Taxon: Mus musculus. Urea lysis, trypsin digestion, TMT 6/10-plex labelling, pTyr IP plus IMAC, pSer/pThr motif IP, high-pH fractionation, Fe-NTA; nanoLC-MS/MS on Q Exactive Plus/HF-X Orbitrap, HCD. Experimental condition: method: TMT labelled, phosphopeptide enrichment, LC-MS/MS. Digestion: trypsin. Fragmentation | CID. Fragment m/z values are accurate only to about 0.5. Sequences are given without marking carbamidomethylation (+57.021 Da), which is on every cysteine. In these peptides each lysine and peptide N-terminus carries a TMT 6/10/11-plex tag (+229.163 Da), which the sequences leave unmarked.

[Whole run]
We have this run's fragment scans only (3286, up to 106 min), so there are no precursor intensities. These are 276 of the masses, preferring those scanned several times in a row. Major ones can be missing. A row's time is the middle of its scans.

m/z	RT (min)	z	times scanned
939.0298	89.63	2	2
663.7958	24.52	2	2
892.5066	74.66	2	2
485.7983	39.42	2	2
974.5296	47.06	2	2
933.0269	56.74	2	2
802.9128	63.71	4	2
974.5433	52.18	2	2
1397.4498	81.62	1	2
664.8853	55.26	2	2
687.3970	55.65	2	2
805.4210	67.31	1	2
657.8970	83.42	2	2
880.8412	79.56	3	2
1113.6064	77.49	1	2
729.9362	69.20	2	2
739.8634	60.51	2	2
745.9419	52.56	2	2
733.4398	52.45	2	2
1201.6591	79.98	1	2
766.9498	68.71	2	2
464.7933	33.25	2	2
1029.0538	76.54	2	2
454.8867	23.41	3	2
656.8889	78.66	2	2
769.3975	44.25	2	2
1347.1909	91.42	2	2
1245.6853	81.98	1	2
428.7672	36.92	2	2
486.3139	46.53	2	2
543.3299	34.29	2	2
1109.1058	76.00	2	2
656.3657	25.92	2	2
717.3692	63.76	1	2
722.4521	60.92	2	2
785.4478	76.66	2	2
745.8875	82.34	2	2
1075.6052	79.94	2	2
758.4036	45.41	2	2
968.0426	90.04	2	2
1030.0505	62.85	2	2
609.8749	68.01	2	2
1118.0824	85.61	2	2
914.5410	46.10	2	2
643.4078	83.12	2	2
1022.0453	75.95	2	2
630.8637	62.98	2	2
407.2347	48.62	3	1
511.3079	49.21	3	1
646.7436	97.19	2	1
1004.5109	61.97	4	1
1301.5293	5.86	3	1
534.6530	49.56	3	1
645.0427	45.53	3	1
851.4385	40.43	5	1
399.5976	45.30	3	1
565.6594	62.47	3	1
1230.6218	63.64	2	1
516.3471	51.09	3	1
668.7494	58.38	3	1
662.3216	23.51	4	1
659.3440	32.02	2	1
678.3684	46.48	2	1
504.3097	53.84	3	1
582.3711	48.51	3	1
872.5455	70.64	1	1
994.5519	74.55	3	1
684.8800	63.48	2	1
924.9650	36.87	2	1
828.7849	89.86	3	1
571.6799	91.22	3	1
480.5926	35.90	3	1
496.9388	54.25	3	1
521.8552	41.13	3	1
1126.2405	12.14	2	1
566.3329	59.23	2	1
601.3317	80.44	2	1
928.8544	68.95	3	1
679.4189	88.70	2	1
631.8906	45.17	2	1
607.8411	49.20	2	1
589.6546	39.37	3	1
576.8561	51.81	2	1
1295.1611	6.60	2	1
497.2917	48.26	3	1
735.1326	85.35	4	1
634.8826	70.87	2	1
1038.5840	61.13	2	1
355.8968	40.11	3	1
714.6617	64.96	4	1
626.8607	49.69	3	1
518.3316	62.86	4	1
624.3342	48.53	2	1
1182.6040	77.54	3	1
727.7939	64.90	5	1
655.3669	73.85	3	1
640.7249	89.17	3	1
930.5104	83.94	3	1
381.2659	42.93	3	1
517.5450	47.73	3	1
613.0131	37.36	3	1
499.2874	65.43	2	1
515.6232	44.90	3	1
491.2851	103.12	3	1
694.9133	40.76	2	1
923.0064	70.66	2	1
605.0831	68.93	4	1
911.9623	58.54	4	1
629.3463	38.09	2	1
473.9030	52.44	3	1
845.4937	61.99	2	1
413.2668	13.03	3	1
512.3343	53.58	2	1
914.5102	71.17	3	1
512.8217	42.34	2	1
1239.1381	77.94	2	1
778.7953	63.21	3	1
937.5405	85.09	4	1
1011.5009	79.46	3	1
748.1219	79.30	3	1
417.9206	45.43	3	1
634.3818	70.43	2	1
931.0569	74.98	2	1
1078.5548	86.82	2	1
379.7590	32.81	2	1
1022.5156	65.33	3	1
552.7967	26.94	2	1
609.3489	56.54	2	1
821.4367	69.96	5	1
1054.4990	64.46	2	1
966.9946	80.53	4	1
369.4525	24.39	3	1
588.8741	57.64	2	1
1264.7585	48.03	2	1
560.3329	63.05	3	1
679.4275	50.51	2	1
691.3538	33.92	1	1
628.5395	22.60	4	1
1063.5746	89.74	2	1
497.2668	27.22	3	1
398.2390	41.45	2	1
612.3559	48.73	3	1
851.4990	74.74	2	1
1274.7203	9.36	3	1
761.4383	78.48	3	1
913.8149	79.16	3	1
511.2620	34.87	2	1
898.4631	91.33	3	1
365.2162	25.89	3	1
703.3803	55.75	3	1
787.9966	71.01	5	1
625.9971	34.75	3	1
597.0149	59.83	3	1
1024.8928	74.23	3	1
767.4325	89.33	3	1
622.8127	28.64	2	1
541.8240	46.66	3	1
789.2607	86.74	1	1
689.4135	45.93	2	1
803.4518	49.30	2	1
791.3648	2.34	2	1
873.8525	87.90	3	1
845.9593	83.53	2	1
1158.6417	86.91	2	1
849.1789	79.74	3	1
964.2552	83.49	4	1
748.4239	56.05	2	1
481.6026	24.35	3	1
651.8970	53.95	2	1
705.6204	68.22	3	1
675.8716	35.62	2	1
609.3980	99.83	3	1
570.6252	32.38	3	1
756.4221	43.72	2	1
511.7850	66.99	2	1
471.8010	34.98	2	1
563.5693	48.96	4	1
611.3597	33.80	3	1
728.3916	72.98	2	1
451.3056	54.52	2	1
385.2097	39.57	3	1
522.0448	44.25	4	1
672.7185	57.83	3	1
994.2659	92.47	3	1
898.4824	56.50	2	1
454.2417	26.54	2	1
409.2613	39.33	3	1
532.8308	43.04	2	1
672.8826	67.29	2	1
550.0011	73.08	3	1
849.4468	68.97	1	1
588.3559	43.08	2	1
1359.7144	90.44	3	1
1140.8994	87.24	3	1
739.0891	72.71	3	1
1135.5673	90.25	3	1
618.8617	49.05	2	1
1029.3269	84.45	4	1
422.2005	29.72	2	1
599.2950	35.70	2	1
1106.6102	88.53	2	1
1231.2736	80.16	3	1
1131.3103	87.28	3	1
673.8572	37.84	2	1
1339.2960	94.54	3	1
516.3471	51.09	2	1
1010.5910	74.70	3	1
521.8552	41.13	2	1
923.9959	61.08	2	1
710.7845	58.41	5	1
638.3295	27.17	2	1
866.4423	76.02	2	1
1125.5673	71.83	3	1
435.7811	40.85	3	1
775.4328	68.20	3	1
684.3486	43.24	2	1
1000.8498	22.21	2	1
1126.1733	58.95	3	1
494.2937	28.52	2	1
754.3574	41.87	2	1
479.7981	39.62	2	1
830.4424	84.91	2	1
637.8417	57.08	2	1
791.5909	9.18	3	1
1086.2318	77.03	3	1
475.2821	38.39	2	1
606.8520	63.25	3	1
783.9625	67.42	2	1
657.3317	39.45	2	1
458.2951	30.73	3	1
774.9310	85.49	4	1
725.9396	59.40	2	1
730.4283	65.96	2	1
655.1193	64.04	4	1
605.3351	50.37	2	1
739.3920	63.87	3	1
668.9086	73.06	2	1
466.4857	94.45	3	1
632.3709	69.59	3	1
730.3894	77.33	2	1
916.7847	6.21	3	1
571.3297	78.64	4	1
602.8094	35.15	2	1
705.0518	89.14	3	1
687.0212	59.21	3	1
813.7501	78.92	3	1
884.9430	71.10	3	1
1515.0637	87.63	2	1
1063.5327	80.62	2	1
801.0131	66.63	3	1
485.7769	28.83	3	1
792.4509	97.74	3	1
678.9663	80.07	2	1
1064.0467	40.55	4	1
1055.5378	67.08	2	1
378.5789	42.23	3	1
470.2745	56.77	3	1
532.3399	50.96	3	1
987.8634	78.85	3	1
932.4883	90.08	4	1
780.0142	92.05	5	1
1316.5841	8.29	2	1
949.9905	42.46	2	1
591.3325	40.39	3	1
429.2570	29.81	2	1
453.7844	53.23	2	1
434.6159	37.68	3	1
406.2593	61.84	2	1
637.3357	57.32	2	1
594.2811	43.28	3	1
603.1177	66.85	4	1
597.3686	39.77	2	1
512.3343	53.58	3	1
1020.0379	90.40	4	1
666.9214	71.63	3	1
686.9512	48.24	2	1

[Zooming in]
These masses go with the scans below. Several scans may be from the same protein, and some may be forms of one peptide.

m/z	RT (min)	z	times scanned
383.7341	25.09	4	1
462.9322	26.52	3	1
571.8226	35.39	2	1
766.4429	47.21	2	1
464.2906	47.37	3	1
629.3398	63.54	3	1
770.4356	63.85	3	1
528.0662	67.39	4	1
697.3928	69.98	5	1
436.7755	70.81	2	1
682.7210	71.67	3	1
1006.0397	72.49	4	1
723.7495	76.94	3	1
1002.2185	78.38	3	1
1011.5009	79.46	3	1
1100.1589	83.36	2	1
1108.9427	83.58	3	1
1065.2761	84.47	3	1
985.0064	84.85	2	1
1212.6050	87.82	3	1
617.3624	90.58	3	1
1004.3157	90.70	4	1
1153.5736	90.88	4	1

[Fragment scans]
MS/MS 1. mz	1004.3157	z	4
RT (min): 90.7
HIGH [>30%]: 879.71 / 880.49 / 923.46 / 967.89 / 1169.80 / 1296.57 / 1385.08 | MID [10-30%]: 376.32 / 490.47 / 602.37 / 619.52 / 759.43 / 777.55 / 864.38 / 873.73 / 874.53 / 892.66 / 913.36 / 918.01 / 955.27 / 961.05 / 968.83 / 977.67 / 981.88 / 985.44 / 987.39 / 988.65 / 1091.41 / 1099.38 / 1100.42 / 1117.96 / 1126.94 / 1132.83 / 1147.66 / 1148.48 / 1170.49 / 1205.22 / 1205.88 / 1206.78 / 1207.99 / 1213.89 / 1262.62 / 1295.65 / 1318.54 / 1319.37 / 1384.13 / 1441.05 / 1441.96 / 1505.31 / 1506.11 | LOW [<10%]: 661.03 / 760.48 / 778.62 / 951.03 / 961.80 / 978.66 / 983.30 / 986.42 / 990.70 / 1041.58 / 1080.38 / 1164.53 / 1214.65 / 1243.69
First choice: IAPALISSGISVVEQEKLDNLMLELDGTENK - 90%
From: Gamma-enolase (Eno2, P17183)
Identified fragments: 376.32 = y1 | 490.47 = y2 | 602.37 = y3-NH3 | 619.52 = y3 | 777.55 = y5 | 778.62 = y5 isotope | 874.53 = y6-H2O | 892.66 = y6 | 955.27 = y21+++ | 988.65 = y7-NH3 | 1091.41 = b17++ | 1147.66 = b18++ | 1205.22 = b19++ | 1262.62 = b20++ | 1441.05 = b23++

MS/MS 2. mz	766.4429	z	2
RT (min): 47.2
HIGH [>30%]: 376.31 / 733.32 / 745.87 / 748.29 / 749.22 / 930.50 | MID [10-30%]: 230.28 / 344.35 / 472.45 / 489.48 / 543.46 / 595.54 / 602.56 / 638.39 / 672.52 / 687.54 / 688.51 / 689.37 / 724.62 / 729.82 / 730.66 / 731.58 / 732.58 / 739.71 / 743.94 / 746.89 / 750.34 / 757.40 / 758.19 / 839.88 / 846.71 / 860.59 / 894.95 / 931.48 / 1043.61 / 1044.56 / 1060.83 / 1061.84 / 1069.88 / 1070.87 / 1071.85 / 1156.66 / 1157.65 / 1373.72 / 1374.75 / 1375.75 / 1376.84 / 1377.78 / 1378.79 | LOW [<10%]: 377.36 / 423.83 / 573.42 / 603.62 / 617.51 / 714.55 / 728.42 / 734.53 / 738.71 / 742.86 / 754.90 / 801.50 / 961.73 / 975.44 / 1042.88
First choice: NQAEEELIK - 99%
From: Myc box-dependent-interacting protein 1 (Bin1, O08539)
Identified fragments: 344.35 = b1 | 376.31 = y1 | 377.36 = y1 isotope | 472.45 = b2 or y2-NH3 | 489.48 = y2 | 543.46 = b3 | 602.56 = y3 | 603.62 = y3 isotope | 672.52 = b4 | 714.55 = y4-NH3 | 731.58 = y4 | 757.40 = prec-H2O++ | 801.50 = b5 | 860.59 = y5 | 930.50 = b6 | 931.48 = b6 isotope | 1043.61 = b7 | 1044.56 = b7 isotope | 1060.83 = y7 | 1061.84 = y7 isotope | 1156.66 = b8 | 1157.65 = b8 isotope

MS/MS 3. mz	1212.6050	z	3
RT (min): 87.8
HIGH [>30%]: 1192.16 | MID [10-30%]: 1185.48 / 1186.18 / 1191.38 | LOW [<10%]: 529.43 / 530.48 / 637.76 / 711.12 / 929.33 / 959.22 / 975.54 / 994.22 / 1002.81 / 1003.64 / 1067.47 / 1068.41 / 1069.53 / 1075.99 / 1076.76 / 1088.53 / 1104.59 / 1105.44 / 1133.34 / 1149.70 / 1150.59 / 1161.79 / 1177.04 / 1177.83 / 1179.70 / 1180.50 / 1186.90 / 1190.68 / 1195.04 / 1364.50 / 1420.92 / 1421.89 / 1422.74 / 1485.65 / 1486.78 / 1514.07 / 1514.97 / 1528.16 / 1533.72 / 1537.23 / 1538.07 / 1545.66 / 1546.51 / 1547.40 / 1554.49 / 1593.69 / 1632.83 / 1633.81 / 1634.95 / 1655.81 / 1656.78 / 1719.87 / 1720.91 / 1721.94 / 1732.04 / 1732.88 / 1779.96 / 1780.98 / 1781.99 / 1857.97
First choice: LADQCTGLQGFLVFHSFGGGTGSGFTSLLM(+15.99)ER - 99%
From: Tubulin alpha-1A chain (Tuba1a, P68369) (or a close relative)
Identified fragments: 529.43 = b3 | 530.48 = b3 isotope | 637.76 = b10++ | 959.22 = b15++ | 975.54 = b7 | 1075.99 = b17++ | 1088.53 = b8 | 1104.59 = b18++ | 1133.34 = b19++ | 1161.79 = b20++ | 1420.92 = b11 | 1485.65 = y15 | 1486.78 = y15 isotope | 1533.72 = b12 | 1554.49 = y29++ | 1719.87 = y17 | 1720.91 = y17 isotope | 1779.96 = b14 | 1780.98 = b14 isotope

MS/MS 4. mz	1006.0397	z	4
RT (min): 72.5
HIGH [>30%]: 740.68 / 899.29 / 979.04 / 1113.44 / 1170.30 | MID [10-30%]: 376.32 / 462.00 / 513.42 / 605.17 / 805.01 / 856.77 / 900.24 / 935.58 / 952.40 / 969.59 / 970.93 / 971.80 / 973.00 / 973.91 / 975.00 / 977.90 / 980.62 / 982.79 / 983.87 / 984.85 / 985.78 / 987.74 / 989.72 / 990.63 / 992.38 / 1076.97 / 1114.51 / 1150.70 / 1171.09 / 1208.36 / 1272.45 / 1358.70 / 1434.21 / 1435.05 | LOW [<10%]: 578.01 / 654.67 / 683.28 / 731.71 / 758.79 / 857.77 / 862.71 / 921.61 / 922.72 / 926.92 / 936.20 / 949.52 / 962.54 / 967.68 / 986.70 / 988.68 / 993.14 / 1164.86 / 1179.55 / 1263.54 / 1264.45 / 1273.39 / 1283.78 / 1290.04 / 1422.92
First choice: TAGAQVVLTDQELQLWPSDLDKPSASEGLPPGSR - 90%
From: 2',3'-cyclic-nucleotide 3'-phosphodiesterase (Cnp, P16330)
Identified fragments: 513.42 = y5 | 578.01 = y12++ | 740.68 = b6-NH3 | 856.77 = b7 | 857.77 = b7 isotope | 899.29 = y9 or b15++ | 962.54 = y17-H2O++ | 969.59 = b8 | 971.80 = y17++ | 984.85 = y25+++ | 1113.44 = y19++ | 1164.86 = y30+++

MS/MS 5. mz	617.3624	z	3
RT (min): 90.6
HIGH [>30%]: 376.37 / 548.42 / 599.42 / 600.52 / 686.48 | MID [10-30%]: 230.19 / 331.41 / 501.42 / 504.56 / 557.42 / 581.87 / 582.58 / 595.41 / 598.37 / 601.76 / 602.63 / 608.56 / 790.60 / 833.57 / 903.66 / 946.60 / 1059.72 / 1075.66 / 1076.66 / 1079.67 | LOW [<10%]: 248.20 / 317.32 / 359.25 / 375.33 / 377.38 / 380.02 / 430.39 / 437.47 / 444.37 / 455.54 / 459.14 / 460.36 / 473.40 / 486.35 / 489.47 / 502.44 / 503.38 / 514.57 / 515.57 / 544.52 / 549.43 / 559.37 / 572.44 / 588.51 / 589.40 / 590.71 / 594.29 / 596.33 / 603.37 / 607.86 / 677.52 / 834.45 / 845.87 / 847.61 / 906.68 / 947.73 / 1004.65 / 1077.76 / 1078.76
First choice: TLLECVRLRTFGR - 55%; or something else - 45%
From: Vacuolar protein sorting-associated protein 51 homolog (Vps51, Q3UVL4), if the peptide is right
Identified fragments: 331.41 = b1 | 375.33 = y6++ | 444.37 = b2 | 473.40 = b6++ | 557.42 = b3 | 607.86 = b8++ | 686.48 = b4 | 1004.65 = y8

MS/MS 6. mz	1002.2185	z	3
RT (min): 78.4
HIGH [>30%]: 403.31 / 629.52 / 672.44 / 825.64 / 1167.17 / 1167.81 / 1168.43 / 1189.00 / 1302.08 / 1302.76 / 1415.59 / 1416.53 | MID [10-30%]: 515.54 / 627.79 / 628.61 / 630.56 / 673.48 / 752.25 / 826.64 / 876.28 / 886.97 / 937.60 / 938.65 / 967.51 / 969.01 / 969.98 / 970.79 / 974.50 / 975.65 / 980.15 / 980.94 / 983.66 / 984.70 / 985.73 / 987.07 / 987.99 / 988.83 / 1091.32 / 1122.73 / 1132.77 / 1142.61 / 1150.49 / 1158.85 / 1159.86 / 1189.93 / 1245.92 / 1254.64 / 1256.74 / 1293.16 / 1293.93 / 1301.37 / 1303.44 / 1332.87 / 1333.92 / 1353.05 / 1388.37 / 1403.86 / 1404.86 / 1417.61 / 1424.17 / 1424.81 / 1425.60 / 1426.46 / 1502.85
First choice: ATLNPVWNETFVFNLKPGDVER - 99%
From: Protein kinase C gamma type (Prkcg, P63318)
Identified fragments: 403.31 = y3 | 515.54 = y7++ or b3 | 629.52 = b4 | 630.56 = b4 isotope | 672.44 = y6 | 673.48 = y6 isotope | 752.25 = y11++ or b11++ | 825.64 = b6 or y12++ | 876.28 = y13++ | 983.66 = a7 | 1167.17 = b16++ | 1189.00 = y18++ | 1245.92 = y19++ | 1254.64 = b9 | 1256.74 = y9 | 1302.08 = b19++ or y20++ | 1353.05 = y21++ | 1403.86 = y10 | 1404.86 = y10 isotope | 1415.59 = b21++ | 1502.85 = b11 or y11

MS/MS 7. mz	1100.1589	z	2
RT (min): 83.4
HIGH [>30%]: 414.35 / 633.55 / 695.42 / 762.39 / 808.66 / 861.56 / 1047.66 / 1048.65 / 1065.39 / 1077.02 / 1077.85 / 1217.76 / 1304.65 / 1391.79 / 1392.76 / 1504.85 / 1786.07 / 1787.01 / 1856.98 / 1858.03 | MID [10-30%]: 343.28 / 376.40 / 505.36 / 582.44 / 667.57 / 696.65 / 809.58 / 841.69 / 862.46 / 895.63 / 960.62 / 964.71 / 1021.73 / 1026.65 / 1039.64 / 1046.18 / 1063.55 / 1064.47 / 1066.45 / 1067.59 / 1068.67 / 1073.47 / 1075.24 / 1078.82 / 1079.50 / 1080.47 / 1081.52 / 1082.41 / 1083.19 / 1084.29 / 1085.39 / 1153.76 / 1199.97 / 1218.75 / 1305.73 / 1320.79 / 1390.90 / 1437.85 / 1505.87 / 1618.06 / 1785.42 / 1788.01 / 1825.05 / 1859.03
First choice: IAPALISSGISVVEQEK - 99%
From: Gamma-enolase (Eno2, P17183)
Identified fragments: 343.28 = b1 | 376.40 = y1 | 414.35 = b2 | 505.36 = y2 | 582.44 = b4 | 633.55 = y3 | 667.57 = a5 | 695.42 = b5 | 762.39 = y4 | 808.66 = b6 | 809.58 = b6 isotope | 861.56 = y5 | 862.46 = y5 isotope | 895.63 = b7 | 960.62 = y6 | 964.71 = b8-H2O | 1021.73 = b9-H2O | 1039.64 = b9 | 1047.66 = y7 | 1048.65 = y7 isotope | 1217.76 = y9 | 1218.75 = y9 isotope | 1304.65 = y10 | 1305.73 = y10 isotope | 1320.79 = b12-H2O | 1391.79 = y11 | 1392.76 = y11 isotope | 1437.85 = b13 | 1504.85 = y12 | 1505.87 = y12 isotope | 1618.06 = y13 | 1786.07 = y15 | 1787.01 = y15 isotope | 1856.98 = y16 | 1858.03 = y16 isotope

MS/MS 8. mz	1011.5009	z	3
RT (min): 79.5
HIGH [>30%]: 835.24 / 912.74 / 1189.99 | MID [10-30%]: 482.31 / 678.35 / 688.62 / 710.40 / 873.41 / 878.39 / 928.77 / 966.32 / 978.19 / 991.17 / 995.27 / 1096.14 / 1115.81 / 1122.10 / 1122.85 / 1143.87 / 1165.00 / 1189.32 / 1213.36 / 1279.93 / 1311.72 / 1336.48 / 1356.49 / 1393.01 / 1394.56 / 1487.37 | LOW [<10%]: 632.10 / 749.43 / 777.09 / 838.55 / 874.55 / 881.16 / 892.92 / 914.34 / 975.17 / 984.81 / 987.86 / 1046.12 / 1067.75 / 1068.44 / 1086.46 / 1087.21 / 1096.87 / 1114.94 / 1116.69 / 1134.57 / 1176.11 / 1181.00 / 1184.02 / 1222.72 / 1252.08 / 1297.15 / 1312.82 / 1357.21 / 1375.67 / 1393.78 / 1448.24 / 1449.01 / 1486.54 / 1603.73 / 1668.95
First choice: unknown

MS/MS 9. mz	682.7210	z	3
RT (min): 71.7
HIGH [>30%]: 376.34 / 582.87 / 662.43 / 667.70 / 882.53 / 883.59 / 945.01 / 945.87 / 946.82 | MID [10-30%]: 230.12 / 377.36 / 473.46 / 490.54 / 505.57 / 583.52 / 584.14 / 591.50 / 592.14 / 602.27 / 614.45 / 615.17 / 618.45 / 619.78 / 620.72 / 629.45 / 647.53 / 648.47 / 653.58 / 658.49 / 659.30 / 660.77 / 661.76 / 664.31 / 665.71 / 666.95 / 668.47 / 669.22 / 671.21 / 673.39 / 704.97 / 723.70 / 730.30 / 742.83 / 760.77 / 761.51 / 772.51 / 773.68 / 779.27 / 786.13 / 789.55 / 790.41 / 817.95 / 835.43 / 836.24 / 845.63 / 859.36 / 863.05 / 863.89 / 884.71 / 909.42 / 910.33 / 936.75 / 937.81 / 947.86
First choice: FISDKDASVVGFFR - 60%; or something else - 40%
From: Protein disulfide-isomerase A3 (Pdia3, P27773), if the peptide is right
Identified fragments: 582.87 = b6++ | 618.45 = b7++ | 789.55 = b11++ | 835.43 = y13++ | 863.05 = b12++ | 882.53 = y8 | 883.59 = y8 isotope | 936.75 = b13++

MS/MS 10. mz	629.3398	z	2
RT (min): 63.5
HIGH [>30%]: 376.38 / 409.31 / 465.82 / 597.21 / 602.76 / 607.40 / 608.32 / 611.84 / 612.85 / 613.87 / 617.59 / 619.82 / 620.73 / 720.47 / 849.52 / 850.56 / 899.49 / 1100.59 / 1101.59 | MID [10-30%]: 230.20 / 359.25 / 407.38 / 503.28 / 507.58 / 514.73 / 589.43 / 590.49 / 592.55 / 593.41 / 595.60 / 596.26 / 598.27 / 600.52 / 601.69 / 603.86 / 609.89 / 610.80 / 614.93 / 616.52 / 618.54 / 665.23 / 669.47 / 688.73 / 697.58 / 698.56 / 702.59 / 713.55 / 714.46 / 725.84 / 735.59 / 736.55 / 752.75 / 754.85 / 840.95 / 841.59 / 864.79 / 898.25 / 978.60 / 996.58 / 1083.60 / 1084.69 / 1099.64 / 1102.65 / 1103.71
First choice: EFTLEFSR - 99%
From: Sarcoplasmic/endoplasmic reticulum calcium ATPase 1 (Atp2a1, Q8R429) (or a close relative)
Identified fragments: 359.25 = b1 | 409.31 = y3 | 589.43 = b3-H2O | 607.40 = b3 | 608.32 = b3 isotope | 620.73 = prec-H2O++ | 720.47 = b4 | 849.52 = b5 | 850.56 = b5 isotope | 899.49 = y7 | 978.60 = b6-H2O | 996.58 = b6 | 1083.60 = b7

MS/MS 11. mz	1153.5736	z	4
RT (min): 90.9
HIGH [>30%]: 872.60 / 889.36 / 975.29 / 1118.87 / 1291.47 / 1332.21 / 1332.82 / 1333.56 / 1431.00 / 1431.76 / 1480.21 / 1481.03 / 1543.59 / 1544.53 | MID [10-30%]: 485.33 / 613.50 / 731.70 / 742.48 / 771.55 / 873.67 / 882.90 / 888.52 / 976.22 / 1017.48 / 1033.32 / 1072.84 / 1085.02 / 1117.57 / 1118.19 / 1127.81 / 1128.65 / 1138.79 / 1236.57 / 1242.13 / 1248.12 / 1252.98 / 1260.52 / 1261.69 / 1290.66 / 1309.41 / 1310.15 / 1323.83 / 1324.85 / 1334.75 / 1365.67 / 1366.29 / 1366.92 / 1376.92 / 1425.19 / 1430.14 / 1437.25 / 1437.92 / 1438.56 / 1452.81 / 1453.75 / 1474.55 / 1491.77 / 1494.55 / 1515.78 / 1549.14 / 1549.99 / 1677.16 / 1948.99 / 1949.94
First choice: LTIVDTPGFGDAVNNSECWKPITDYVDQQFEQYFR - 90%
From: Septin-5 (Septin5, Q9Z2Q6)
Identified fragments: 485.33 = y3 | 613.50 = y4 | 742.48 = y5 | 771.55 = b5 | 872.60 = b6 | 873.67 = b6 isotope | 889.36 = y6 | 975.29 = y15++ | 1017.48 = y7 | 1260.52 = y9 | 1261.69 = y9 isotope | 1332.21 = b20++ | 1437.25 = b22++ | 1491.77 = y21++ | 1515.78 = b13 | 1549.14 = y22++ | 1948.99 = y15 | 1949.94 = y15 isotope

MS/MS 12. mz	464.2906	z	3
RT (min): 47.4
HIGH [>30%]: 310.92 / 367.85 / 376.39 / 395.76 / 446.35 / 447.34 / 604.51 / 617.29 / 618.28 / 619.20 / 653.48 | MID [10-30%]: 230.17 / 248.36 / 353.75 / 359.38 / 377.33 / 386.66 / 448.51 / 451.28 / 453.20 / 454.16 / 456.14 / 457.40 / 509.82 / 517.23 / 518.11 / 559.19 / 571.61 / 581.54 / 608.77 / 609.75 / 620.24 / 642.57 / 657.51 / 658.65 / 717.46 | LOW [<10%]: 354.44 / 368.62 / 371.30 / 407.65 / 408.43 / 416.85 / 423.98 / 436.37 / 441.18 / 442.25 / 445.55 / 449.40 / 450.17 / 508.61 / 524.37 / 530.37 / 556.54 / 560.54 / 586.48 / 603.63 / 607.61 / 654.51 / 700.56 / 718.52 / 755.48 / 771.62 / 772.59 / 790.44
First choice: SFRNPLAK - 45%; or something else - 55%
Identified fragments: 310.92 = b3++ | 367.85 = b4++ | 376.39 = y1 | 377.33 = y1 isotope | 436.37 = a2 | 446.35 = b2-H2O | 447.34 = y2 | 448.51 = y2 isotope | 508.61 = b7++ | 560.54 = y3 | 657.51 = y4 | 658.65 = y4 isotope | 771.62 = y5

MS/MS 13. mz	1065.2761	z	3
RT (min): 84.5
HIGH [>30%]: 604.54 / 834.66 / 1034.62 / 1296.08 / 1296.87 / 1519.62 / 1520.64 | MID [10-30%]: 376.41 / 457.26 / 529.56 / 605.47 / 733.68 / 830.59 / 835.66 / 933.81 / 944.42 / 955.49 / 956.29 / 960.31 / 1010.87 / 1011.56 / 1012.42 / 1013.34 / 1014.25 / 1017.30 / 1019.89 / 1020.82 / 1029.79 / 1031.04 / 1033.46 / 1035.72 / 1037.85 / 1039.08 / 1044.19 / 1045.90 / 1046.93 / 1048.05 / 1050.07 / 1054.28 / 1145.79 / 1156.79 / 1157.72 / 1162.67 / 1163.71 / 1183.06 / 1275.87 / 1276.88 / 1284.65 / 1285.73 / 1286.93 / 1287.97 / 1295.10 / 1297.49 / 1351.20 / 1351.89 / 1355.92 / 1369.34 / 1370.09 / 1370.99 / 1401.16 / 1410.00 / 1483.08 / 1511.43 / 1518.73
First choice: NLFPENLVQACFQQIQTVTKK - 99%
From: Excitatory amino acid transporter 2 (Slc1a2, P43006)
Identified fragments: 376.41 = y1 | 457.26 = b2 | 604.54 = b3 | 605.47 = b3 isotope | 733.68 = y2 | 830.59 = b5 | 834.66 = y3 | 835.66 = y3 isotope | 933.81 = y4 | 944.42 = b6 | 955.49 = y12++ | 960.31 = b14++ | 1019.89 = y13++ | 1034.62 = y5 | 1035.72 = y5 isotope | 1145.79 = y6-NH3 | 1156.79 = b8 | 1162.67 = y6 | 1163.71 = y6 isotope | 1183.06 = y16++ | 1275.87 = y7 | 1276.88 = y7 isotope | 1284.65 = b9 | 1285.73 = b9 isotope | 1296.08 = y18++ | 1355.92 = b10 | 1369.34 = y19++ | 1410.00 = b20++

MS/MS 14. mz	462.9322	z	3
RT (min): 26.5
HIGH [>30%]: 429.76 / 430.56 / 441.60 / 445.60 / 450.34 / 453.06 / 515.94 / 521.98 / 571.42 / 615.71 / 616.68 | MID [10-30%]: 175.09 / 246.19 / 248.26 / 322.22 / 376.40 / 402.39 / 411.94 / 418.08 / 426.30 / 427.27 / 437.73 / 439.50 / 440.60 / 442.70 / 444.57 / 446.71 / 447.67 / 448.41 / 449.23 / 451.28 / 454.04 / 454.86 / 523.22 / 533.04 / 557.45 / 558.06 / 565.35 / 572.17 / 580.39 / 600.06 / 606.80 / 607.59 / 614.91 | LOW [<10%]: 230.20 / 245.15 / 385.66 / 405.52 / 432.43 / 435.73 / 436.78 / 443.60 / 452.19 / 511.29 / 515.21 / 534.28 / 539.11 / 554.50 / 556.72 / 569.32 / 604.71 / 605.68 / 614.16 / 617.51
First choice: RPGGPQYGVAR - 30%; or something else - 70%
From: Protein-tyrosine kinase 2-beta (Ptk2b, Q9QVP9), if the peptide is right
Identified fragments: 175.09 = y1 | 246.19 = y2 | 402.39 = y4 | 411.94 = b6++ | 453.06 = y9++ | 521.98 = b8++ | 565.35 = y5 | 571.42 = b9++ | 606.80 = b10++

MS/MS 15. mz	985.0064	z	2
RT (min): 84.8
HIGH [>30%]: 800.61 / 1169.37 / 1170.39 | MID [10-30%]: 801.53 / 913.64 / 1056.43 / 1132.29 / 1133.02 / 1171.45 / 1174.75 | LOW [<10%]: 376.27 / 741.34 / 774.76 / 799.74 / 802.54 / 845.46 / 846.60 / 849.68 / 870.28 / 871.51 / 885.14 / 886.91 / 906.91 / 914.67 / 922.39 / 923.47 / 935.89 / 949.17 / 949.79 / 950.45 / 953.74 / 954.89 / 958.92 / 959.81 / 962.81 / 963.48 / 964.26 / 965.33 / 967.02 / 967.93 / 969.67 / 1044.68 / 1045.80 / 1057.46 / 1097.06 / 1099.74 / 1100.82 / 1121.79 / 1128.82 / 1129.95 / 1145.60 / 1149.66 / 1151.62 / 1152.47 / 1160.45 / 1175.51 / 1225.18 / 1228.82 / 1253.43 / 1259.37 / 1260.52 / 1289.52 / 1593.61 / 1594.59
First choice: no confident match

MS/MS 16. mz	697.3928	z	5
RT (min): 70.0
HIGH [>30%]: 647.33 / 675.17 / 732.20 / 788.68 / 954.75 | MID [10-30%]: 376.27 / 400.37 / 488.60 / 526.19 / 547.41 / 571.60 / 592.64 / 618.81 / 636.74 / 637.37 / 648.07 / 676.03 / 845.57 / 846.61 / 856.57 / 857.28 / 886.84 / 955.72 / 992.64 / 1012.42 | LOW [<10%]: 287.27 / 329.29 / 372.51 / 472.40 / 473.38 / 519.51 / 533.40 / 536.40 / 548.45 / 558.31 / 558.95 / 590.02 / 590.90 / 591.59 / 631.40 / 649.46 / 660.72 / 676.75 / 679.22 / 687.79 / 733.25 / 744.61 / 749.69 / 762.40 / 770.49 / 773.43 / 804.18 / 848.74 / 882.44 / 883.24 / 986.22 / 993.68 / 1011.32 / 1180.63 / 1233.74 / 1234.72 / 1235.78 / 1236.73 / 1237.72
First choice: HIAQLAGNSDLILPVPAFNVINGGSHAGNK - 90%
From: Gamma-enolase (Eno2, P17183)
Identified fragments: 376.27 = y1 | 472.40 = y2-H2O | 473.38 = y2-NH3 | 533.40 = b3-H2O | 547.41 = y3 | 548.45 = y3 isotope | 571.60 = y15+++ | 592.64 = y10++ | 618.81 = b10++ | 636.74 = y17+++ | 732.20 = b12++ | 788.68 = b13++ | 845.57 = b6-H2O | 846.61 = b6-H2O isotope | 856.57 = y15++ | 886.84 = b15++ | 954.75 = y17++ | 1011.32 = y18++

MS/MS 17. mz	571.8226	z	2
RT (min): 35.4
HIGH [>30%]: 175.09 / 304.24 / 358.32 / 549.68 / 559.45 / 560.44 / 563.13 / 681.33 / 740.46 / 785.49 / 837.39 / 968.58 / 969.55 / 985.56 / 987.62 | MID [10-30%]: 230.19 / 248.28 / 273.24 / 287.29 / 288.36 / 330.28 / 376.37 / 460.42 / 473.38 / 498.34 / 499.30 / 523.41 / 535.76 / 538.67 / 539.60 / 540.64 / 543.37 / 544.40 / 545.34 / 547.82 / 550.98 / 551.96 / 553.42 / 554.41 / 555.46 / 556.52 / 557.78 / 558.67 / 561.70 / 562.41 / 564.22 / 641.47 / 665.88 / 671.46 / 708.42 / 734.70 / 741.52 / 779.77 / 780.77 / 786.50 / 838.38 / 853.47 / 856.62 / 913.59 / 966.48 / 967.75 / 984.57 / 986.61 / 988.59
First choice: GAPEGVIDR - 90%
From: Sarcoplasmic/endoplasmic reticulum calcium ATPase 1 (Atp2a1, Q8R429) (or a close relative)
Identified fragments: 175.09 = y1 | 287.29 = b1 | 330.28 = a2 | 358.32 = b2 | 559.45 = y5 | 560.44 = y5 isotope | 563.13 = prec-H2O++ | 641.47 = b5 | 740.46 = b6 | 741.52 = b6 isotope | 785.49 = y7 | 786.50 = y7 isotope | 853.47 = b7 | 856.62 = y8 | 968.58 = b8 | 969.55 = b8 isotope

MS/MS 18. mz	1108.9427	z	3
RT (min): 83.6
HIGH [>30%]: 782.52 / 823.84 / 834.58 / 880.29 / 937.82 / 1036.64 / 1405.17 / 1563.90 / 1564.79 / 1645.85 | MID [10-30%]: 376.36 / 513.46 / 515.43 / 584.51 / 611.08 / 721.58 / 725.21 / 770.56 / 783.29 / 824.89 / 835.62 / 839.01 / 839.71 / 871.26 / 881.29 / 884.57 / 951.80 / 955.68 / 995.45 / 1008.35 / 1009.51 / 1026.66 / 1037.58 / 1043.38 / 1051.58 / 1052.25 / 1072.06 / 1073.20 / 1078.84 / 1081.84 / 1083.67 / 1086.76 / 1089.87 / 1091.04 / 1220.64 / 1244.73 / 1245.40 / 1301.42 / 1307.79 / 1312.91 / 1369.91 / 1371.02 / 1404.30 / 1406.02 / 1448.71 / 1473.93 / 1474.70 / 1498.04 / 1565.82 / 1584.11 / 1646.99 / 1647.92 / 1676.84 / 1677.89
First choice: unidentified

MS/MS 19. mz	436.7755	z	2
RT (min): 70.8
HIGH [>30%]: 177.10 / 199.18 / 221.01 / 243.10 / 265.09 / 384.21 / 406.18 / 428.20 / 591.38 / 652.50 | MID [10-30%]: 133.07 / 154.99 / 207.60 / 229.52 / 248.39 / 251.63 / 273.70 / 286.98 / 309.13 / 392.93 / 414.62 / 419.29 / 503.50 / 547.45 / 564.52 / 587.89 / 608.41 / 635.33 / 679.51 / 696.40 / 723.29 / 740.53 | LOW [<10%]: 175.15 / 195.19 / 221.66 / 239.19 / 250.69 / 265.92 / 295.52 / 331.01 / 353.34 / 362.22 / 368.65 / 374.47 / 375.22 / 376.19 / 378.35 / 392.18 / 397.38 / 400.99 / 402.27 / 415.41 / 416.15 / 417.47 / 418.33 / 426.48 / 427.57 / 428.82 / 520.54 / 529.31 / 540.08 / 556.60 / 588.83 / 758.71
First choice: none found

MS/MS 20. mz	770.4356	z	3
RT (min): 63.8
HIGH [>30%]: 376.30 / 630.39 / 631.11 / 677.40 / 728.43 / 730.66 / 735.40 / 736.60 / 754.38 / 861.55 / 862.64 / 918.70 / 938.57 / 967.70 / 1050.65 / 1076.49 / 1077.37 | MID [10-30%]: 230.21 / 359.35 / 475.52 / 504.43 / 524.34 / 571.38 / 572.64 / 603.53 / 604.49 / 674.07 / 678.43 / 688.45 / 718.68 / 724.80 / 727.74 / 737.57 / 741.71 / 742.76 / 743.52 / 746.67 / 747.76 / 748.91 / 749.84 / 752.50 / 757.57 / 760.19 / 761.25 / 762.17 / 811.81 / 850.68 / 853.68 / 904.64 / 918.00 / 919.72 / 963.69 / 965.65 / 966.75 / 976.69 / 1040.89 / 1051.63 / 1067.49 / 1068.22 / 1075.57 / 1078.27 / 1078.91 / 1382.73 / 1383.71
First choice: ELSEVKDSLDMEVK - 99%
From: Endophilin-A1 (Sh3gl2, Q62420)
Identified fragments: 359.35 = b1 | 376.30 = y1 | 475.52 = y2 | 630.39 = b7++ | 674.07 = b8++ | 688.45 = b4 | 730.66 = b9++ | 735.40 = y4 | 811.81 = y10++ | 850.68 = y5 | 853.68 = b11++ | 918.00 = b12++ | 963.69 = y6 | 967.70 = b13++ | 1050.65 = y7 | 1051.63 = y7 isotope

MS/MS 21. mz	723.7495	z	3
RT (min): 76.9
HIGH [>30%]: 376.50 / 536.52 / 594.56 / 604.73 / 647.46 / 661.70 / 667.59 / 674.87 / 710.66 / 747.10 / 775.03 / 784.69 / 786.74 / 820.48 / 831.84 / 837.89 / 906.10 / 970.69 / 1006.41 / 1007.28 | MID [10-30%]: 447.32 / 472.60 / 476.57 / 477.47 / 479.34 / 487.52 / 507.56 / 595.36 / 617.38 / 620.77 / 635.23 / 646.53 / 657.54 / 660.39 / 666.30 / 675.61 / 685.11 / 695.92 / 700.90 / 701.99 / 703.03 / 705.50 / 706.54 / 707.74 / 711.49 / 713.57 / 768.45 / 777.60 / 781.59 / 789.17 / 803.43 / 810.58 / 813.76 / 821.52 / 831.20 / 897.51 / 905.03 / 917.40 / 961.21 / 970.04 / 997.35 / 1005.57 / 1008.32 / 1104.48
First choice: not identified

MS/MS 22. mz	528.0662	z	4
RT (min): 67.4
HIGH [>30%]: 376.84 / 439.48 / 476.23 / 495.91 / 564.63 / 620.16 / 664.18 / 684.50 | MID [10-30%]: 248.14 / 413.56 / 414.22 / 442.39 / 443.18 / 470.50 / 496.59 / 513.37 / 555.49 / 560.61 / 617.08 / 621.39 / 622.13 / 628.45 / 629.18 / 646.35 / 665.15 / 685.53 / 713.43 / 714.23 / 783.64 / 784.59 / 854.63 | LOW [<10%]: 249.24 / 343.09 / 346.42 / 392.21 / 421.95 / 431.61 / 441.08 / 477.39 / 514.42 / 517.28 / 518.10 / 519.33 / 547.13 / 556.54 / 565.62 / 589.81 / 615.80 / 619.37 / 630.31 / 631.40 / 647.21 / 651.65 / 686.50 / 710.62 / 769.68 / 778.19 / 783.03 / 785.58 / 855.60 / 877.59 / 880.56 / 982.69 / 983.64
First choice: unassigned

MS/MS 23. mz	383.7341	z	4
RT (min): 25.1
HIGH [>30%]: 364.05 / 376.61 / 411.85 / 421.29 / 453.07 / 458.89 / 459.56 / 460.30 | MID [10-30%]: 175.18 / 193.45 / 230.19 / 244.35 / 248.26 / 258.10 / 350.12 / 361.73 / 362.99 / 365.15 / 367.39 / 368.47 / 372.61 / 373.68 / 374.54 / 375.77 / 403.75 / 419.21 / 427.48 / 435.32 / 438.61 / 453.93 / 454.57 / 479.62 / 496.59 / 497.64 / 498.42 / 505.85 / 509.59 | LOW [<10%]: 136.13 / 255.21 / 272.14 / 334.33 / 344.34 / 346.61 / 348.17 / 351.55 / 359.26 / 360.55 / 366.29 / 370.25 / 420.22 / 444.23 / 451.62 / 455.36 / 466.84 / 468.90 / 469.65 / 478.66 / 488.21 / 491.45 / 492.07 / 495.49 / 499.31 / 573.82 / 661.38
First choice: REYQPKPR - 98%
From: Endophilin-A1 (Sh3gl2, Q62420)
Identified fragments: 136.13 = imm. Y | 175.18 = y1 | 255.21 = y2-NH3 | 272.14 = y2 | 364.05 = y4++ | 403.75 = b4++ | 421.29 = b6+++ | 509.59 = y6++ | 573.82 = y7++ | 661.38 = b3-NH3

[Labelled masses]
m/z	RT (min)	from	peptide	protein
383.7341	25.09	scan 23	REYQPKPR	Sh3gl2
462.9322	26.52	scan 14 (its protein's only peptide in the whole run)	RPGGPQYGVAR (only a guess)	Ptk2b, if the peptide is right (rests on one peptide)
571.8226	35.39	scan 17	GAPEGVIDR	Atp2a1 (or a close relative)
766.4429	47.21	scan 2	NQAEEELIK	Bin1
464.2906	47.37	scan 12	SFRNPLAK (only a guess)	-
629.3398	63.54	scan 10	EFTLEFSR	Atp2a1 (or a close relative)
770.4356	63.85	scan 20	ELSEVKDSLDMEVK	Sh3gl2
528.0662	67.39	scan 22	not assigned	-
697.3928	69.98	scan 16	HIAQLAGNSDLILPVPAFNVINGGSHAGNK	Eno2
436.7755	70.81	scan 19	not assigned	-
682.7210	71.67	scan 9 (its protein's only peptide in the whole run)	FISDKDASVVGFFR (uncertain)	Pdia3, if the peptide is right (rests on one peptide)
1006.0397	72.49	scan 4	TAGAQVVLTDQELQLWPSDLDKPSASEGLPPGSR	Cnp
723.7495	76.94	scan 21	not assigned	-
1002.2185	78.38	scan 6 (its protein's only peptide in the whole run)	ATLNPVWNETFVFNLKPGDVER	Prkcg (rests on one peptide)
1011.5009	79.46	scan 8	not assigned	-
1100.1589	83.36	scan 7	IAPALISSGISVVEQEK	Eno2
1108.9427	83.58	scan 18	not assigned	-
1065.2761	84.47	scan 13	NLFPENLVQACFQQIQTVTKK	Slc1a2
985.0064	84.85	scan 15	not assigned	-
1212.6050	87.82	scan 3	LADQCTGLQGFLVFHSFGGGTGSGFTSLLM(+15.99)ER	Tuba1a (or a close relative)
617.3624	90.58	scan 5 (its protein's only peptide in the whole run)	TLLECVRLRTFGR (uncertain)	Vps51, if the peptide is right (rests on one peptide)
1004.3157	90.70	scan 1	IAPALISSGISVVEQEKLDNLMLELDGTENK	Eno2
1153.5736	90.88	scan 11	LTIVDTPGFGDAVNNSECWKPITDYVDQQFEQYFR	Septin5

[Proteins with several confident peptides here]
- Scans 1, 7 and 16: 3 peptides of Gamma-enolase (Eno2, P17183). These scans cover residues 73-103 and 133-162 of its 434 residues.
- Scans 10 and 17: 2 peptides of Sarcoplasmic/endoplasmic reticulum calcium ATPase 1 (Atp2a1, Q8R429). These scans cover residues 482-489 and 516-524 of its 994 residues. Each could also come from a close relative.
- Scans 20 and 23: 2 peptides of Endophilin-A1 (Sh3gl2, Q62420). These scans cover residues 123-136 and 253-260 of its 352 residues.